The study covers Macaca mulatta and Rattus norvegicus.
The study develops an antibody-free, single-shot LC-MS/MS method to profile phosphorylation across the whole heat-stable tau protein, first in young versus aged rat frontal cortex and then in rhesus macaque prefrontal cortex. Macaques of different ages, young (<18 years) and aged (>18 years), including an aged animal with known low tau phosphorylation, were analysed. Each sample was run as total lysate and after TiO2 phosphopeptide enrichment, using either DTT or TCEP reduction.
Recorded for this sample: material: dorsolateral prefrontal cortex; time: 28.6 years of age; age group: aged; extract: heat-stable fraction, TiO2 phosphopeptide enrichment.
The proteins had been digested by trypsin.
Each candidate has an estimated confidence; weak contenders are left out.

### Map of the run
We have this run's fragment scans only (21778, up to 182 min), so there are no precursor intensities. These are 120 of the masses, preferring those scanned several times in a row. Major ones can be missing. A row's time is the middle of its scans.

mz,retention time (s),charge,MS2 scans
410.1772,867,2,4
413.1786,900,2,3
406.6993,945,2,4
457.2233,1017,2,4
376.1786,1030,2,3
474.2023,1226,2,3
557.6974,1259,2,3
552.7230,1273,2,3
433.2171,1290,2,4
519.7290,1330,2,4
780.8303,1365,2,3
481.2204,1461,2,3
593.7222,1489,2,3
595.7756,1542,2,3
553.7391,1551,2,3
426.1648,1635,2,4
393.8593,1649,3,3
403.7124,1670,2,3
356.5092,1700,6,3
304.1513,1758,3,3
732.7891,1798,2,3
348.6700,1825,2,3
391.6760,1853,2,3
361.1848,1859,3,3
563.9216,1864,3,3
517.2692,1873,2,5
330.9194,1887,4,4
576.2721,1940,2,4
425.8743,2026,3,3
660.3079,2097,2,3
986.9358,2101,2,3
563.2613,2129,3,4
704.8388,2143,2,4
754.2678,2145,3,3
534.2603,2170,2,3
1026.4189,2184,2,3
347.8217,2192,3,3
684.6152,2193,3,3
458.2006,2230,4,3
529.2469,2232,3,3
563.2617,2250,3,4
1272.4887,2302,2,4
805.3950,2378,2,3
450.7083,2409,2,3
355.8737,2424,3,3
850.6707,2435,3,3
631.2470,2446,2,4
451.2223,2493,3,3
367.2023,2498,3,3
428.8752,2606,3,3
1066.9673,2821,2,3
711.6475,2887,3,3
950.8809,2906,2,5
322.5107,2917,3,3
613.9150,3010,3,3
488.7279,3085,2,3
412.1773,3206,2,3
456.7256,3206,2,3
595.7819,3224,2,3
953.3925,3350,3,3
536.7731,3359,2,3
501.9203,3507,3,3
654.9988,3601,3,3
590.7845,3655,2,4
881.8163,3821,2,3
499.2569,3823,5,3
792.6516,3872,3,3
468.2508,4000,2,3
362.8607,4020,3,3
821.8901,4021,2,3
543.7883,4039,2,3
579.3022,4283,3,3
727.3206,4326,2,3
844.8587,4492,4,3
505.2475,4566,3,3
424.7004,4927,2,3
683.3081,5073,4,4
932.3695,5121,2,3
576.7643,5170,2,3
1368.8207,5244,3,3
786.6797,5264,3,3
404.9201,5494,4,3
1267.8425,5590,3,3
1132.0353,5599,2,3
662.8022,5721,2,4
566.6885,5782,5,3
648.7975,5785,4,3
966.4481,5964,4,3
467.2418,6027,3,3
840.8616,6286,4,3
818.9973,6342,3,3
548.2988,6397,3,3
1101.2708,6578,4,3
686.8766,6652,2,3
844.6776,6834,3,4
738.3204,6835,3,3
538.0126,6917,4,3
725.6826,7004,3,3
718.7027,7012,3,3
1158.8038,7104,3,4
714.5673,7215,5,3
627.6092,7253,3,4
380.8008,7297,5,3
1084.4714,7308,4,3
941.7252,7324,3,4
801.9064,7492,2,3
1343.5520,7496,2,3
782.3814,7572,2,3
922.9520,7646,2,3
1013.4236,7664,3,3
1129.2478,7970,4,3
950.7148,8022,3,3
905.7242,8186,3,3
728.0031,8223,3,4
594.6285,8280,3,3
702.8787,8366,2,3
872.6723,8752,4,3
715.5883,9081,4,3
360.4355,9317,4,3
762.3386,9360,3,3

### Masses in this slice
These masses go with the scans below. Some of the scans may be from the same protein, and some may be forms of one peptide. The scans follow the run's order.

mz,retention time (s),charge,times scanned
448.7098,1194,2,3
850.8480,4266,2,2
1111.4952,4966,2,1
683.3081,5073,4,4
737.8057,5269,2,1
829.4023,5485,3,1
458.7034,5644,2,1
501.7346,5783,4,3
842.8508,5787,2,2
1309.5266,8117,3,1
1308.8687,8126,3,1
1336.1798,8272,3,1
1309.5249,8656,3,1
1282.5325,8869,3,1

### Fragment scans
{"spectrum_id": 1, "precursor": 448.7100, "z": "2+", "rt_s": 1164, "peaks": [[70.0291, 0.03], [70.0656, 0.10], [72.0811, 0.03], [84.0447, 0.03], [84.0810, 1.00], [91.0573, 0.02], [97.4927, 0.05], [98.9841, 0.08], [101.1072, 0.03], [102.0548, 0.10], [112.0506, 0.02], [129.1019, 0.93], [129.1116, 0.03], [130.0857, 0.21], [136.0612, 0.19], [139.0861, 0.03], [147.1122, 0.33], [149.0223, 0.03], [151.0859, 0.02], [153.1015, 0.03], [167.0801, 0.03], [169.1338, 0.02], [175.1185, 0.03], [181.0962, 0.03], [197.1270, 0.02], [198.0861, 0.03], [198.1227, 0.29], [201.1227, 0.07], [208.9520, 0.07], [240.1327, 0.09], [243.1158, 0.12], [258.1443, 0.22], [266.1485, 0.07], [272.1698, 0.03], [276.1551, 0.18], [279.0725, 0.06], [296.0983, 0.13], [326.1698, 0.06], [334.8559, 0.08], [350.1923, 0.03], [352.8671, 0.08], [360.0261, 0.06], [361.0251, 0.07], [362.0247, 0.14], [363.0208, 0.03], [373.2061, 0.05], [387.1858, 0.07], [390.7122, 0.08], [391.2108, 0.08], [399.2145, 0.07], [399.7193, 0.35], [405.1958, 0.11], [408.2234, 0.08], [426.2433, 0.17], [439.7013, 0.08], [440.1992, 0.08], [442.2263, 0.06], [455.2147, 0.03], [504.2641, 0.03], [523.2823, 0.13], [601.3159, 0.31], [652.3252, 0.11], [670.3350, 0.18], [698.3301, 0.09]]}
Leading candidate: none found

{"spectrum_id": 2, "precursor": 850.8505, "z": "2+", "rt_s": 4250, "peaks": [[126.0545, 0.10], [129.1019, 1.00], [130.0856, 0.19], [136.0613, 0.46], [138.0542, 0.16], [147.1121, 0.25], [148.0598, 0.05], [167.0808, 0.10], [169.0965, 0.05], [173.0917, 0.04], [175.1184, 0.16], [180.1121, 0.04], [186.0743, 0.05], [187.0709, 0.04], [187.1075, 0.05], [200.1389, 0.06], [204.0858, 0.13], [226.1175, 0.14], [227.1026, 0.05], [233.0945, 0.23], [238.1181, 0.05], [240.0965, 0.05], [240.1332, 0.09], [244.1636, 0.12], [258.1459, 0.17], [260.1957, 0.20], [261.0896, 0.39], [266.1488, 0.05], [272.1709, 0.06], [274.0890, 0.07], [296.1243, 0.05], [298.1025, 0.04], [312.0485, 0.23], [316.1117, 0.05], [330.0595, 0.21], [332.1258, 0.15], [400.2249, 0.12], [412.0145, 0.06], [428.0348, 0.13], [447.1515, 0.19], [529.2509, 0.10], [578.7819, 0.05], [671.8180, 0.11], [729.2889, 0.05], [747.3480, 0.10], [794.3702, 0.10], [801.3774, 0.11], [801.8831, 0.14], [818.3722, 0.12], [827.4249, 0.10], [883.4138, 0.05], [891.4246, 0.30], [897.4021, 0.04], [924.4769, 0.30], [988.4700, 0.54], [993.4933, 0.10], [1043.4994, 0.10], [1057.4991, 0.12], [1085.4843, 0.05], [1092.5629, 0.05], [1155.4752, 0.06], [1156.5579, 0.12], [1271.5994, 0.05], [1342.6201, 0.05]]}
Leading candidate: MEADVS(ph)PPSM(ox)QGDLK
How sure: very high, 99%
Runners-up: n/a
Assignments: 129.1019 (y1-H2O), 988.4700 (y9), 261.0896 (b2), 891.4246 (y8), 924.4769 (y9-CH4SO), 147.1121 (y1), 233.0945 (a2), 260.1957 (y2), 447.1515 (b4), 130.0856 (y1-NH3), 332.1258 (b3), 1156.5579 (y11-H3PO4), 1057.4991 (y10-H3PO4), 671.8180 (y13-H3PO4²⁺), 827.4249 (y8-CH4SO), 794.3702 (y7), 529.2509 (y10-H3PO4²⁺), 1155.4752 (y10), 316.1117 (int. EAD), 1271.5994 (y12-H3PO4), 578.7819 (y11-H3PO4²⁺), 1342.6201 (y13-H3PO4), 298.1025 (int. EAD-H2O)

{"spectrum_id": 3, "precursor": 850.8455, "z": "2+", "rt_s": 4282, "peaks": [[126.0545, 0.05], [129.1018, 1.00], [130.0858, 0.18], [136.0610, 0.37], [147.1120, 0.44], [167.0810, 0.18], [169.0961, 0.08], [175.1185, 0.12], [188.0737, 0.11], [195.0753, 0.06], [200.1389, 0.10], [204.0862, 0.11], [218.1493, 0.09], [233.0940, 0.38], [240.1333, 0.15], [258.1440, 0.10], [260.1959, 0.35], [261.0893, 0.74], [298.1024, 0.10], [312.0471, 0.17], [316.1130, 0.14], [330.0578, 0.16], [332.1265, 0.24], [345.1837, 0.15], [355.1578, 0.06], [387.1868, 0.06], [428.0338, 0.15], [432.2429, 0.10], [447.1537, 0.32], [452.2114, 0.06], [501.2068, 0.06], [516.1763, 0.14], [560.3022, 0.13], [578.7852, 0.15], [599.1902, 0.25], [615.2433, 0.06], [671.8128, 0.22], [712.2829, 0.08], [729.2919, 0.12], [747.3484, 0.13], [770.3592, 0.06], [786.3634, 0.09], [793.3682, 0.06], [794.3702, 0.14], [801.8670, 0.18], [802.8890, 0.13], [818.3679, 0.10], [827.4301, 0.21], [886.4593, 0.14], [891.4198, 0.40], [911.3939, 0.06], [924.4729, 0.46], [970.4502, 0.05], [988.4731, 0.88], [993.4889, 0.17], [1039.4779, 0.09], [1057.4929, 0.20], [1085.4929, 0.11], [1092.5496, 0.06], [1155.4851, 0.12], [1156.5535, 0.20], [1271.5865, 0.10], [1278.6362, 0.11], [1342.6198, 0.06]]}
The same precursor as scan 2. Recurring here: scan 2's b2, b3, b4, y1, y2, y7, y8 and y9.
Leading candidate: MEADVS(ph)PPSM(ox)QGDLK
How sure: very high, 99%
Runners-up: n/a
Assignments: 129.1018 (y1-H2O), 988.4731 (y9), 261.0893 (b2), 924.4729 (y9-CH4SO), 147.1120 (y1), 891.4198 (y8), 233.0940 (a2), 260.1959 (y2), 447.1537 (b4), 332.1265 (b3), 671.8128 (y13-H3PO4²⁺), 1057.4929 (y10-H3PO4), 1156.5535 (y11-H3PO4), 130.0858 (y1-NH3), 578.7852 (y11-H3PO4²⁺), 316.1130 (int. EAD), 794.3702 (y7), 560.3022 (y5), 298.1024 (int. EAD-H2O), 432.2429 (y4), 1271.5865 (y12-H3PO4), 615.2433 (b6-H3PO4), 1342.6198 (y13-H3PO4)

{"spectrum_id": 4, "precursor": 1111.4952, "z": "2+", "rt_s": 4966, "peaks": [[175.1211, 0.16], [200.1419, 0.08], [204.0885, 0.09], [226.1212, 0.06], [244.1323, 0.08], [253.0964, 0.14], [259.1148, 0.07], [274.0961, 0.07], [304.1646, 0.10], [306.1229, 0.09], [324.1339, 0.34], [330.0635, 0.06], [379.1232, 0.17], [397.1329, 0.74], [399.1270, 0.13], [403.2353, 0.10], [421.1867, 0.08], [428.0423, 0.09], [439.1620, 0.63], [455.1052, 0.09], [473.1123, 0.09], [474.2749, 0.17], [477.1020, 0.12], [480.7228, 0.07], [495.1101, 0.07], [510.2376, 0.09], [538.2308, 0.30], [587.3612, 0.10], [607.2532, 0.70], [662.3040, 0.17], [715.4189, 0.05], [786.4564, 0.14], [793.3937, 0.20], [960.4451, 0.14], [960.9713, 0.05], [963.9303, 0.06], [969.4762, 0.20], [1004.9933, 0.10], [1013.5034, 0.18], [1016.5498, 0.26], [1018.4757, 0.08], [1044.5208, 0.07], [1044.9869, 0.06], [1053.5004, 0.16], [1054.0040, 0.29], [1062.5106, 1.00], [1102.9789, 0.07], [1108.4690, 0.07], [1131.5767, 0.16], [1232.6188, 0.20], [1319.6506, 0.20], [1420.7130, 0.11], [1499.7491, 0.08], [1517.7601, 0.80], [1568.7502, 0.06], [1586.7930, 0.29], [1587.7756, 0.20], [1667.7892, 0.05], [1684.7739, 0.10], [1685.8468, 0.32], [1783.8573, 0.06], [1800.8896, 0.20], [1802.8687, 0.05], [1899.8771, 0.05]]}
Leading candidate: DAHDVS(ph)PTSTDTEAQLAVER
How sure: high, 90%
Runners-up: n/a
Assignments: 1062.5106 (precursor-H3PO4²⁺), 1517.7601 (y14), 607.2532 (b6-H3PO4), 439.1620 (b4), 324.1339 (b3), 1685.8468 (y16-H3PO4), 538.2308 (b5), 1586.7930 (y15-H3PO4), 1016.5498 (y9), 969.4762 (y18-H3PO4²⁺), 1800.8896 (y17-H3PO4), 1319.6506 (y12), 1232.6188 (y11), 474.2749 (y4), 1131.5767 (y10), 175.1211 (y1), 253.0964 (int. HD), 786.4564 (y7), 1420.7130 (y13), 1684.7739 (y15), 403.2353 (y3), 304.1646 (y2), 1004.9933 (y19-H3PO4²⁺), 587.3612 (y5), 306.1229 (b3-H2O), 510.2376 (a5), 1499.7491 (y14-H2O), 1102.9789 (precursor-NH3²⁺), 1108.4690 (b11-H3PO4), 1044.9869 (y19-H2O²⁺), 715.4189 (y6)

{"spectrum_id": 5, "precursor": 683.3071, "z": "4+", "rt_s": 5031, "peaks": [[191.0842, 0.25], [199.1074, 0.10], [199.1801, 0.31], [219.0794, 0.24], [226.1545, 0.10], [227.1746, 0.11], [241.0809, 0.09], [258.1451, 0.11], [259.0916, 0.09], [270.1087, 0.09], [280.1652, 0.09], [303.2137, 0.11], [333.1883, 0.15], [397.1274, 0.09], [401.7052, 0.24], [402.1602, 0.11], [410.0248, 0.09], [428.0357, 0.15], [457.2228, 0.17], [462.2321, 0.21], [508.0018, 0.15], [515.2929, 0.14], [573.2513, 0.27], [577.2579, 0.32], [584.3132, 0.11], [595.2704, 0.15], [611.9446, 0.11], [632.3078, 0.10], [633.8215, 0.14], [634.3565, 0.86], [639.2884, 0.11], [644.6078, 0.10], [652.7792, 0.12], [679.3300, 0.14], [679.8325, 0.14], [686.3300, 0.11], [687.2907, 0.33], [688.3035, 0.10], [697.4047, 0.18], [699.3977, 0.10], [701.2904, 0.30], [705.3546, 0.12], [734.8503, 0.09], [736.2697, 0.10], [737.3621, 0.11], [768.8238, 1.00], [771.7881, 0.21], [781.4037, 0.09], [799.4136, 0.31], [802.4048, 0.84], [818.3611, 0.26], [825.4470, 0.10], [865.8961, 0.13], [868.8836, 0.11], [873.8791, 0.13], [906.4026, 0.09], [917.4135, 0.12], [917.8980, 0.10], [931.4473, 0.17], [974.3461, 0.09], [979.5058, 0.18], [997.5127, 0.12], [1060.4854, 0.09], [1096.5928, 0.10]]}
Leading candidate: LLKEGEEPTVYS(ph)DEEEPKDESAR
How sure: very high, 99%
Runners-up: n/a
Assignments: 768.8238 (y13-H3PO4²⁺), 802.4048 (y7), 687.2907 (y12-H3PO4²⁺), 577.2579 (y5), 799.4136 (b7), 199.1801 (a2), 818.3611 (y14-H3PO4²⁺), 401.7052 (y7²⁺), 462.2321 (y4), 979.5058 (b9-H2O), 931.4473 (y8), 457.2228 (y8-H2O²⁺), 595.2704 (y10²⁺), 333.1883 (y3), 705.3546 (y6), 652.7792 (y11²⁺), 997.5127 (b9), 917.4135 (y16-H3PO4²⁺), 227.1746 (b2), 258.1451 (int. KE), 868.8836 (y15-H3PO4²⁺), 226.1545 (int. PK), 1096.5928 (b10), 199.1074 (int. PT), 736.2697 (y12²⁺), 644.6078 (y16³⁺), 781.4037 (b7-H2O), 241.0809 (int. EE-H2O), 1060.4854 (y9), 259.0916 (int. EE)

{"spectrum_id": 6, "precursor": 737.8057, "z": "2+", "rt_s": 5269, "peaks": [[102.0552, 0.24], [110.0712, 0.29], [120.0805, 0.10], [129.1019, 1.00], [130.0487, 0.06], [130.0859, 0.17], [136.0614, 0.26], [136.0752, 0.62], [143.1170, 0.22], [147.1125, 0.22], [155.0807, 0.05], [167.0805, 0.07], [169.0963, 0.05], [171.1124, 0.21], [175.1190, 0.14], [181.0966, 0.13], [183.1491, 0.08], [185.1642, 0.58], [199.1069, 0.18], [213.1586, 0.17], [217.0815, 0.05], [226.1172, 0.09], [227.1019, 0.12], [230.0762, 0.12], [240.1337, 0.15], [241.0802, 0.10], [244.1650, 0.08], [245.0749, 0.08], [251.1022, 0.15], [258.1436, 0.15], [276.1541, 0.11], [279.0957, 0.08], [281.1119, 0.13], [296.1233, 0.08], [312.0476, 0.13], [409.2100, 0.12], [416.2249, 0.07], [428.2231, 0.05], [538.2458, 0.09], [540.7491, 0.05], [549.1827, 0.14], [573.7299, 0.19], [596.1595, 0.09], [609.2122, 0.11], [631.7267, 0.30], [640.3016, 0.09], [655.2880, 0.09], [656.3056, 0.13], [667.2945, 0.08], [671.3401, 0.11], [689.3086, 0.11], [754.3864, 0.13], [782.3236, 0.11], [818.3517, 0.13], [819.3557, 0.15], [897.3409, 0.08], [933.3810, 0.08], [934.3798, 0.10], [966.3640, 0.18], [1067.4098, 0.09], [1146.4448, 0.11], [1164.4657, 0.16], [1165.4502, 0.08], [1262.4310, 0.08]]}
Leading candidate: VLPTS(ph)DDEEKDF
How sure: high, 90%
Runners-up: VLPT(ph)SDDEEKDF, very low, 10%
Same sequence; the site is what is uncertain.
Assignments for the first candidate: 185.1642 (a2), 631.7267 (y10²⁺), 102.0552 (imm. E), 966.3640 (y8-H3PO4), 213.1586 (b2), 1164.4657 (y10-H3PO4), 281.1119 (y2), 409.2100 (y3), 782.3236 (y6), 120.0805 (imm. F), 1067.4098 (y9-H3PO4), 538.2458 (y4), 596.1595 (int. PTS(ph)DD), 1262.4310 (y10), 897.3409 (y7), 667.2945 (y5)

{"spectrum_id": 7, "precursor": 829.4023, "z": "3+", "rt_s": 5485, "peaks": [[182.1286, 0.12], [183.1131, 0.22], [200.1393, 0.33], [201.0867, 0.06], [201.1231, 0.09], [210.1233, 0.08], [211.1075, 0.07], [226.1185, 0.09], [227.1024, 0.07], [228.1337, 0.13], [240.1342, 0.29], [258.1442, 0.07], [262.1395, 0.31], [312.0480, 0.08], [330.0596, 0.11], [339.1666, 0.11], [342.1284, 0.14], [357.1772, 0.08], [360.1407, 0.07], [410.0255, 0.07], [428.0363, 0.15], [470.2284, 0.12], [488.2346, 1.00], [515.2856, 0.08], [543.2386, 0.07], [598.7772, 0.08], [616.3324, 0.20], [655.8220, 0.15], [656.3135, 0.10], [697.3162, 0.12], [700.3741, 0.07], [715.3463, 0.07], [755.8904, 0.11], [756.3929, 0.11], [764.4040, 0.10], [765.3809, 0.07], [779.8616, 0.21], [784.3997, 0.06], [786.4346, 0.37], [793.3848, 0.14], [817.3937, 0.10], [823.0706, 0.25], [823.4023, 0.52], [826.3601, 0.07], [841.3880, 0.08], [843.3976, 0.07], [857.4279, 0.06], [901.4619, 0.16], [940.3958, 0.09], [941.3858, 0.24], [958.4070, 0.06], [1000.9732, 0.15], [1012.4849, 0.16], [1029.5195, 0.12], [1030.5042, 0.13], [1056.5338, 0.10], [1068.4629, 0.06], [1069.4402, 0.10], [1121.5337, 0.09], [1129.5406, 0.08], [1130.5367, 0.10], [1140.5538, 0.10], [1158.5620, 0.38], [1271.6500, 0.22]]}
Leading candidate: QVEKNDEDQKIEQDGIKPEDK as its M+1 isotope
How sure: high, 90%
Runners-up: n/a
Assignments: 488.2346 (y4), 823.4023 (precursor-NH3³⁺), 1158.5620 (y10), 786.4346 (y7), 200.1393 (a2), 262.1395 (y2), 240.1342 (int. EK-H2O), 823.0706 (precursor-H2O³⁺), 941.3858 (b8-NH3), 1271.6500 (y11), 616.3324 (y5), 1012.4849 (y9-NH3), 901.4619 (y8), 1000.9732 (y17²⁺), 342.1284 (int. PED), 228.1337 (b2), 470.2284 (y4-H2O), 1029.5195 (y9), 697.3162 (b6-NH3), 756.3929 (y13-NH3²⁺ M+1), 339.1666 (b3-H2O), 755.8904 (y13-NH3²⁺), 1069.4402 (b9-NH3), 1140.5538 (y10-H2O), 764.4040 (y13²⁺), 940.3958 (b8-H2O), 598.7772 (b10-H2O²⁺), 357.1772 (b3), 1129.5406 (y19²⁺), 841.3880 (b14-H2O²⁺), 210.1233 (b2-H2O), 211.1075 (b2-NH3), 826.3601 (b7-NH3), 227.1024 (int. PE), 700.3741 (y12²⁺), 258.1442 (int. EK), 1068.4629 (b9-H2O), 958.4070 (b8)

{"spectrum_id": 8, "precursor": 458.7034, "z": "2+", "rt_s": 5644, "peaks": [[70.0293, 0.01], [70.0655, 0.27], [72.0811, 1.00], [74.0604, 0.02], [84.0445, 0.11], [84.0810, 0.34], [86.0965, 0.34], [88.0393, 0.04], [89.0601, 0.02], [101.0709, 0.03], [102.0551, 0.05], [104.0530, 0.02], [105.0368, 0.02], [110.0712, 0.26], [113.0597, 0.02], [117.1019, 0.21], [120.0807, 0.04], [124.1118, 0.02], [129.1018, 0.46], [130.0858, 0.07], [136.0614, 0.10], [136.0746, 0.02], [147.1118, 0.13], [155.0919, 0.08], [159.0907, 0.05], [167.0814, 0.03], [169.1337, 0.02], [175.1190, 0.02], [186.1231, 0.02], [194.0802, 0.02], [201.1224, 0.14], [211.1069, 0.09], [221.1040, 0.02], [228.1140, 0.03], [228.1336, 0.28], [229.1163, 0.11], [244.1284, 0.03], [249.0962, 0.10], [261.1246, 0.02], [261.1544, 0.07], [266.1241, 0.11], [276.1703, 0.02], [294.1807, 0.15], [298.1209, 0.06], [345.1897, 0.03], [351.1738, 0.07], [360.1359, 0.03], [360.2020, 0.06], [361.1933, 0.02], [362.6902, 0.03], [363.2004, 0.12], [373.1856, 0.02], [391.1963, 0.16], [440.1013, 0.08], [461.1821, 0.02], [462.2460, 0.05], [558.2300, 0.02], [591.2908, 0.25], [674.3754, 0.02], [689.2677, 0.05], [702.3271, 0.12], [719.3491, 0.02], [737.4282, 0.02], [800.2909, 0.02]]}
Leading candidate: VQMPS(ph)FK
How sure: very high, 99%
Runners-up: n/a
Assignments: 72.0811 (imm. V), 129.1018 (y1-H2O), 84.0810 (imm. K-NH3), 228.1336 (b2), 70.0655 (imm. P), 591.2908 (y5-H3PO4), 294.1807 (y2), 147.1118 (y1), 363.2004 (y3-H3PO4), 84.0445 (imm. Q-NH3), 211.1069 (b2-NH3), 130.0858 (y1-NH3), 689.2677 (y5), 120.0807 (imm. F), 101.0709 (imm. Q), 461.1821 (y3), 558.2300 (y4), 104.0530 (imm. M), 276.1703 (y2-H2O), 800.2909 (y6-NH3), 719.3491 (y6-H3PO4)

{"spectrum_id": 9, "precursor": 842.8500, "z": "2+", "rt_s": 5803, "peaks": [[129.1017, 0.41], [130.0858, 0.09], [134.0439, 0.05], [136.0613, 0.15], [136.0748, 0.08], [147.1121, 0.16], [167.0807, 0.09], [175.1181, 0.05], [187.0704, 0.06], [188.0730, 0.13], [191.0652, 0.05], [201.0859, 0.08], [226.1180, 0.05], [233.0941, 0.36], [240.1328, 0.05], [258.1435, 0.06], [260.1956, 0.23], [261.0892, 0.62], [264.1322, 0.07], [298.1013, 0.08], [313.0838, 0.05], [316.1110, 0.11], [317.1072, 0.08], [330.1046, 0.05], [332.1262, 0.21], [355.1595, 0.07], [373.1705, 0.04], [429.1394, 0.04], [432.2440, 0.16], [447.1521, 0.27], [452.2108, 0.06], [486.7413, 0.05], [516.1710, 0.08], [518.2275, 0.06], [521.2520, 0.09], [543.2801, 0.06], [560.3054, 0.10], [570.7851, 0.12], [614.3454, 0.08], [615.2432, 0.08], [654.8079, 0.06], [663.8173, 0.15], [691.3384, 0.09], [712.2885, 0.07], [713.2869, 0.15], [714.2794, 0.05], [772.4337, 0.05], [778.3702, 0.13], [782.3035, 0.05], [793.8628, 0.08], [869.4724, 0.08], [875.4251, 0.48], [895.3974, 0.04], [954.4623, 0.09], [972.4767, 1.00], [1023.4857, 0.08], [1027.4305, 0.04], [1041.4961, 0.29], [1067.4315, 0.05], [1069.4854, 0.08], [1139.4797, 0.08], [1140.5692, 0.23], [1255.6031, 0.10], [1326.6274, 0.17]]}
Relative to scan 3, this peptide measures about 15.99 Da lighter. The peaks in common include scan 3's b2, b3, b4, y1, y2, y4 and y5. Shifted by that mass: that scan's y7 to 778.3702, y8 to 875.4251, y9 to 972.4767.
Leading candidate: MEADVS(ph)PPSMQGDLK
How sure: very high, 99%
Runners-up: n/a
Assignments: 972.4767 (y9), 261.0892 (b2), 875.4251 (y8), 129.1017 (y1-H2O), 233.0941 (a2), 1041.4961 (y10-H3PO4), 447.1521 (b4), 260.1956 (y2), 1140.5692 (y11-H3PO4), 332.1262 (b3), 1326.6274 (y13-H3PO4), 432.2440 (y4), 147.1121 (y1), 663.8173 (y13-H3PO4²⁺), 778.3702 (y7), 570.7851 (y11-H3PO4²⁺), 316.1110 (int. EAD), 1255.6031 (y12-H3PO4), 560.3054 (y5), 521.2520 (y10-H3PO4²⁺), 130.0858 (y1-NH3), 691.3384 (y6), 954.4623 (y9-H2O), 1139.4797 (y10), 793.8628 (precursor-H3PO4²⁺), 201.0859 (int. EA), 615.2432 (b6-H3PO4), 298.1013 (int. EAD-H2O), 712.2885 (b7-H3PO4), 543.2801 (y5-NH3), 187.0704 (int. AD), 486.7413 (y9²⁺), 429.1394 (b4-H2O)

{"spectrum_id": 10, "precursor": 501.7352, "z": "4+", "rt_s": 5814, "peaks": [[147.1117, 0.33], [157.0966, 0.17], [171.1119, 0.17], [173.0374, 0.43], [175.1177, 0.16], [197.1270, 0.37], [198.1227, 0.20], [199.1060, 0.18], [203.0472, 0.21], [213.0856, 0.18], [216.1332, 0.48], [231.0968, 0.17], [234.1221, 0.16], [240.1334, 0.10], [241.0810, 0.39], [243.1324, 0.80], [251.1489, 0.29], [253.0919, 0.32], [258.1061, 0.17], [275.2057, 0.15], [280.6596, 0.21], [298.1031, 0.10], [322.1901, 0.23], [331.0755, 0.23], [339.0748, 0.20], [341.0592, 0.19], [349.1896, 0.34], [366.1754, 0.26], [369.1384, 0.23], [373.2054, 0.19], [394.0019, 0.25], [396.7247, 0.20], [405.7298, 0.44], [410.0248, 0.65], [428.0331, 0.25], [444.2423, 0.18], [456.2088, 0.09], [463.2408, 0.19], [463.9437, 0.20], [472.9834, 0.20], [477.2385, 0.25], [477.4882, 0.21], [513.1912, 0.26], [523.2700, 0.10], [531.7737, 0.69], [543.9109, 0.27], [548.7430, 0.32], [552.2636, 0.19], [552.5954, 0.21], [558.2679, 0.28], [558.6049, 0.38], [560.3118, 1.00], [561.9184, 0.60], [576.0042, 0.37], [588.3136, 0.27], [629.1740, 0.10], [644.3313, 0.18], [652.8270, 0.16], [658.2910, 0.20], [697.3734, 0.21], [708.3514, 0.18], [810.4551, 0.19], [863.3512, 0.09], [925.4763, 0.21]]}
Leading candidate: SKEEQELHDIHSTRS(ph)K
How sure: low, 55%
Runners-up: SKEEQELHDIHS(ph)TRSK, very low, 25%; SKEEQELHDIHST(ph)RSK, very low, 15%
Same sequence; the site is what is uncertain.
Assignments for the first candidate: 560.3118 (y5-H3PO4), 531.7737 (y9-H3PO4²⁺), 216.1332 (b2), 405.7298 (y7-H3PO4²⁺), 349.1896 (y6-H3PO4²⁺), 147.1117 (y1), 548.7430 (b9²⁺), 588.3136 (y10-H3PO4²⁺), 366.1754 (b9³⁺), 477.2385 (precursor-H3PO4⁴⁺), 925.4763 (y8-H3PO4), 280.6596 (y5-H3PO4²⁺), 697.3734 (y6-H3PO4), 477.4882 (precursor-H3PO4⁴⁺ M+1), 198.1227 (b2-H2O), 658.2910 (y5), 810.4551 (y7-H3PO4), 463.2408 (y8-H3PO4²⁺), 199.1060 (b2-NH3), 652.8270 (y11-H3PO4²⁺), 456.2088 (b4-H2O)

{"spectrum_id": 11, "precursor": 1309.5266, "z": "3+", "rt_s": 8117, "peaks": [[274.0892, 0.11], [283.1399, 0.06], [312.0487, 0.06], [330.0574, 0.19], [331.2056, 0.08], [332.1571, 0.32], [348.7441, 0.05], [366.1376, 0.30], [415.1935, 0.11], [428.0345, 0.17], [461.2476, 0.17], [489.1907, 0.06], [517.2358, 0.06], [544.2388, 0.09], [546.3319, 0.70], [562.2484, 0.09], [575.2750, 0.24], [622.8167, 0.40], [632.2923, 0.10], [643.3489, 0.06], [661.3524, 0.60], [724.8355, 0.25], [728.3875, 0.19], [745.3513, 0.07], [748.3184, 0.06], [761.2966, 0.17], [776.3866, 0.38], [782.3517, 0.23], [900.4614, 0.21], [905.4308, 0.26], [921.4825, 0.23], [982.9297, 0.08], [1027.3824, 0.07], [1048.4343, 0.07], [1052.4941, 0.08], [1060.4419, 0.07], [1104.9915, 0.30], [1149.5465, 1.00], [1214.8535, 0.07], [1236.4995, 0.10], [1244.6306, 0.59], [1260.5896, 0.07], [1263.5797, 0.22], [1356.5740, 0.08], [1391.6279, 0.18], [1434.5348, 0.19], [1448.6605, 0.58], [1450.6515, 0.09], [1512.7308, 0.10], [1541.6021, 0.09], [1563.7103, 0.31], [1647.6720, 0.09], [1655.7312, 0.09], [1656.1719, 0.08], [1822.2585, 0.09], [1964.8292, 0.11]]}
Leading candidate: GQPYAT(ph)EWSDDESGNPFGGSEAN(deam)GGANPFEDDSKGVR as its M+1 isotope
How sure: high, 90%
Runners-up: n/a
Assignments: 1149.5465 (y10), 546.3319 (y5), 661.3524 (y6), 1448.6605 (y14), 776.3866 (y7), 332.1571 (int. PYA), 1563.7103 (y15), 1104.9915 (y22²⁺), 905.4308 (y8), 724.8355 (y14²⁺), 575.2750 (y10²⁺), 782.3517 (y15²⁺), 1263.5797 (y11), 1391.6279 (y13), 1964.8292 (y20), 632.2923 (y11²⁺), 1541.6021 (y30-NH3²⁺), 331.2056 (y3), 1656.1719 (y32-H3PO4²⁺), 1052.4941 (y9), 982.9297 (y20²⁺), 517.2358 (b5), 489.1907 (int. PFED), 283.1399 (b3), 643.3489 (y6-H2O)

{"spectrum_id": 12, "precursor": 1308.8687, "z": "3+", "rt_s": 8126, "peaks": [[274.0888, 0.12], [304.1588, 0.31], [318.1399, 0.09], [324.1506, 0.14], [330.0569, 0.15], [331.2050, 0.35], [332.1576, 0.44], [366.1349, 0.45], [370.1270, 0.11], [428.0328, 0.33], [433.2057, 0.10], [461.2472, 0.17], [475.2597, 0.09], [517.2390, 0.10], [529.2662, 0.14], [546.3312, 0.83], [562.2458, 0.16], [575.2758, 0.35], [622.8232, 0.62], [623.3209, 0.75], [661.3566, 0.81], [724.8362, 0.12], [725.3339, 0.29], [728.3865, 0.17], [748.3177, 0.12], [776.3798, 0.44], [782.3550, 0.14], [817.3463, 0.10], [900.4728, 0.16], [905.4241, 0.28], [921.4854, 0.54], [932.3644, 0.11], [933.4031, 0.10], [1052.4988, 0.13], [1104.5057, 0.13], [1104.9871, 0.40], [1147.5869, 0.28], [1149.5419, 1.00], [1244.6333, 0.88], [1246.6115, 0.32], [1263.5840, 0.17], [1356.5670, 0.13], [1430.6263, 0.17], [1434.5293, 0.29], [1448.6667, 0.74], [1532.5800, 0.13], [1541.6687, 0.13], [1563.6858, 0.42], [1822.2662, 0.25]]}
Leading candidate: GQPYATEWSDDES(ph)GNPFGGSEANGGANPFEDDSKGVR
How sure: low, 45%
Runners-up: GQPYATEWS(ph)DDESGNPFGGSEANGGANPFEDDSKGVR, very low, 35%; GQPYATEWSDDESGNPFGGS(ph)EANGGANPFEDDSKGVR, very low, 5%
Same sequence; the site is what is uncertain.
Assignments for the first candidate: 1149.5419 (y10), 546.3312 (y5), 661.3566 (y6), 1448.6667 (y14), 332.1576 (int. PYA), 776.3798 (y7), 331.2050 (y3), 575.2758 (y10²⁺), 905.4241 (y8), 1263.5840 (y11), 562.2458 (int. PYATE), 1052.4988 (y9), 724.8362 (y14²⁺), 433.2057 (int. PYAT), 517.2390 (b5), 933.4031 (b8)

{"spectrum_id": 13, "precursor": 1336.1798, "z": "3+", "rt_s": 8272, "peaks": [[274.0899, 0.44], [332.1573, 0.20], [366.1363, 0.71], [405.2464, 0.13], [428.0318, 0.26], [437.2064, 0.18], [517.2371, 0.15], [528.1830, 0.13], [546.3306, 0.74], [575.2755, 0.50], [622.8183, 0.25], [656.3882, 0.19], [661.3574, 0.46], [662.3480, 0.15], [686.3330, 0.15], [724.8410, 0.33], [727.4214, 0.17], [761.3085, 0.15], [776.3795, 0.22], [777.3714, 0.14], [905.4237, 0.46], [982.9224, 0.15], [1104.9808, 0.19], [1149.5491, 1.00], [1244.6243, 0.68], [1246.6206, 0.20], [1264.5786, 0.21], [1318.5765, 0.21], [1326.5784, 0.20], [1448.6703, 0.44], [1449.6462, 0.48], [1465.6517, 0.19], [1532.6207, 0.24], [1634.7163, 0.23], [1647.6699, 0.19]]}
Leading candidate: GQPYAT(ph)EWS(ph)DDESGNPFGGSEAN(deam)GGANPFEDDSKGVR as its M+1 isotope
How sure: low, 60%
Runners-up: GQPYAT(ph)EWS(ph)DDESGNPFGGSEANGGAN(deam)PFEDDSKGVR as its M+1 isotope, very low, 30%
Assignments for the first candidate: 1149.5491 (y10), 546.3306 (y5), 575.2755 (y10²⁺), 905.4237 (y8), 661.3574 (y6), 1448.6703 (y14), 724.8410 (y14²⁺), 1634.7163 (y16), 776.3795 (y7), 332.1573 (int. PYA), 1104.9808 (y22²⁺), 517.2371 (b5), 982.9224 (y20²⁺)

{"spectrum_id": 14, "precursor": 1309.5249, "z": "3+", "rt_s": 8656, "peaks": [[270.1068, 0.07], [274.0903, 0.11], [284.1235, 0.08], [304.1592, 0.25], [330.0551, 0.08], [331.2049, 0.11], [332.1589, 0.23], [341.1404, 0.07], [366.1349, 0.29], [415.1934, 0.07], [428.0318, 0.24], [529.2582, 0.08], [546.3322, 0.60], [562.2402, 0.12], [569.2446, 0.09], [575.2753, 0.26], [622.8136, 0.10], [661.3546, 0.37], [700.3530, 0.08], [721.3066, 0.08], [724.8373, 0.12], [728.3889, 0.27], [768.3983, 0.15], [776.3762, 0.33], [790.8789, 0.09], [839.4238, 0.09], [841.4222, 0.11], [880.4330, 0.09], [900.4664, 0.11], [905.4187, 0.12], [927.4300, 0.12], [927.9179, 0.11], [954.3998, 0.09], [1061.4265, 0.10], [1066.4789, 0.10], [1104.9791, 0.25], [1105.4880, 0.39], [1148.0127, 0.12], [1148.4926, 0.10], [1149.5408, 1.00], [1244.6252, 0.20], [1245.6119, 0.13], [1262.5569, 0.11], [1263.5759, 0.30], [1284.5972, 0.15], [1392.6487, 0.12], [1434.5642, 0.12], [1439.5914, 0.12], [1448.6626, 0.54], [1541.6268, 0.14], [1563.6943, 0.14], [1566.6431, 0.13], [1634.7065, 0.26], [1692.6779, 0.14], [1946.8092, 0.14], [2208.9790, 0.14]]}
Leading candidate: GQPY(ph)ATEWSDDESGNPFGGSEAN(deam)GGANPFEDDSKGVR as its M+1 isotope
How sure: high, 90%
Runners-up: n/a
Assignments: 1149.5408 (y10), 546.3322 (y5), 1448.6626 (y14), 1105.4880 (y22²⁺ M+1), 661.3546 (y6), 776.3762 (y7), 1263.5759 (y11), 1634.7065 (y16), 575.2753 (y10²⁺), 1104.9791 (y22²⁺), 2208.9790 (y22), 1541.6268 (y30-NH3²⁺), 1563.6943 (y15), 1946.8092 (y20-H2O), 905.4187 (y8), 724.8373 (y14²⁺), 331.2049 (y3), 954.3998 (y19²⁺)

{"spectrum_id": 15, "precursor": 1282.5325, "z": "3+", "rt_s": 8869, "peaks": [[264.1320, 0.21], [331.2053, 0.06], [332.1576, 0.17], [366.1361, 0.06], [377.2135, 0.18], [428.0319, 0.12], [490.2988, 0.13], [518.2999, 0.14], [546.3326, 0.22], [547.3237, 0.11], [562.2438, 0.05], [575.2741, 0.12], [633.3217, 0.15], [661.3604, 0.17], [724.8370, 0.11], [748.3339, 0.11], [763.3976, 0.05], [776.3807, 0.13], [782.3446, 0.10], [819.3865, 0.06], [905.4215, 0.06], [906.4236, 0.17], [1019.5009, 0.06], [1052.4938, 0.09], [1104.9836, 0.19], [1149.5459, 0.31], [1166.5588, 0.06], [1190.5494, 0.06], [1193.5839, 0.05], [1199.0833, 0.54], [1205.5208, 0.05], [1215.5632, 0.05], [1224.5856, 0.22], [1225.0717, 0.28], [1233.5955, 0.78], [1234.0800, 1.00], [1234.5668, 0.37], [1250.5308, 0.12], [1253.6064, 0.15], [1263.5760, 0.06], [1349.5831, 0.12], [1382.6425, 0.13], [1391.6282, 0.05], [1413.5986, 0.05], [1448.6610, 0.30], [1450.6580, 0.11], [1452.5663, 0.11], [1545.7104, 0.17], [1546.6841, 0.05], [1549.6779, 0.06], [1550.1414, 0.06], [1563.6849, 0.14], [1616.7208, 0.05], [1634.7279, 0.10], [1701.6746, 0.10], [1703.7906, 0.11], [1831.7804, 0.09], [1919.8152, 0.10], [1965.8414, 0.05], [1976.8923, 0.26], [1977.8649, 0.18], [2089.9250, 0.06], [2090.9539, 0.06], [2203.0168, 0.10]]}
Leading candidate: GQPYATEWSDDESGNPFGGSEAN(deam)GGANPFEDDSKGVR
How sure: high, 90%
Runners-up: n/a
Assignments: 1149.5459 (y10), 1448.6610 (y14), 546.3326 (y5), 1104.9836 (y22²⁺), 661.3604 (y6), 332.1576 (int. PYA), 1563.6849 (y15), 776.3807 (y7), 575.2741 (y10²⁺), 724.8370 (y14²⁺), 1634.7279 (y16), 782.3446 (y15²⁺), 1052.4938 (y9), 331.2053 (y3), 905.4215 (y8), 1550.1414 (y30²⁺), 1263.5760 (y11), 1616.7208 (y16-H2O), 562.2438 (int. PYATE), 1391.6282 (y13), 1413.5986 (y28²⁺), 1546.6841 (y15-NH3)

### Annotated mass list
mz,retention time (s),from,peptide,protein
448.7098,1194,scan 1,no label,-
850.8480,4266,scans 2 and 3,MEADVS(ph)PPSM(ox)QGDLK,AHNAK2
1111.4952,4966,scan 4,DAHDVS(ph)PTSTDTEAQLAVER,AHNAK2
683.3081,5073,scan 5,LLKEGEEPTVYS(ph)DEEEPKDESAR,PGRMC1
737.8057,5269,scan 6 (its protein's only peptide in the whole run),VLPTS(ph)DDEEKDF (site uncertain),SLIRP (rests on one peptide)
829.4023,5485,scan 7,QVEKNDEDQKIEQDGIKPEDK as its M+1 isotope,a variant or close relative of Neuromodulin (G7MKD0)
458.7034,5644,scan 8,VQMPS(ph)FK,AHNAK2
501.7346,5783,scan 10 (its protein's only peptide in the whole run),SKEEQELHDIHSTRS(ph)K (site uncertain),Gpm6a (rests on one peptide)
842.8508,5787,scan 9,MEADVS(ph)PPSMQGDLK,AHNAK2
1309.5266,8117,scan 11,GQPYAT(ph)EWSDDESGNPFGGSEAN(deam)GGANPFEDDSKGVR as its M+1 isotope,PACSIN1
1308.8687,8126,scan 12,GQPYATEWSDDES(ph)GNPFGGSEANGGANPFEDDSKGVR (site uncertain),PACSIN1
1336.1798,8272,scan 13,GQPYAT(ph)EWS(ph)DDESGNPFGGSEAN(deam)GGANPFEDDSKGVR as its M+1 isotope (uncertain),PACSIN1
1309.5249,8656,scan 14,GQPY(ph)ATEWSDDESGNPFGGSEAN(deam)GGANPFEDDSKGVR as its M+1 isotope,PACSIN1
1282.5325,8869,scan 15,GQPYATEWSDDESGNPFGGSEAN(deam)GGANPFEDDSKGVR,PACSIN1

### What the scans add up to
- Scans 2, 3, 4, 8 and 9: 3 peptides of AHNAK nucleoprotein 2 (AHNAK2, A0A5F7ZVU6). These scans cover residues 188-207, 1093-1107 and 1951-1957 of its 5953 residues.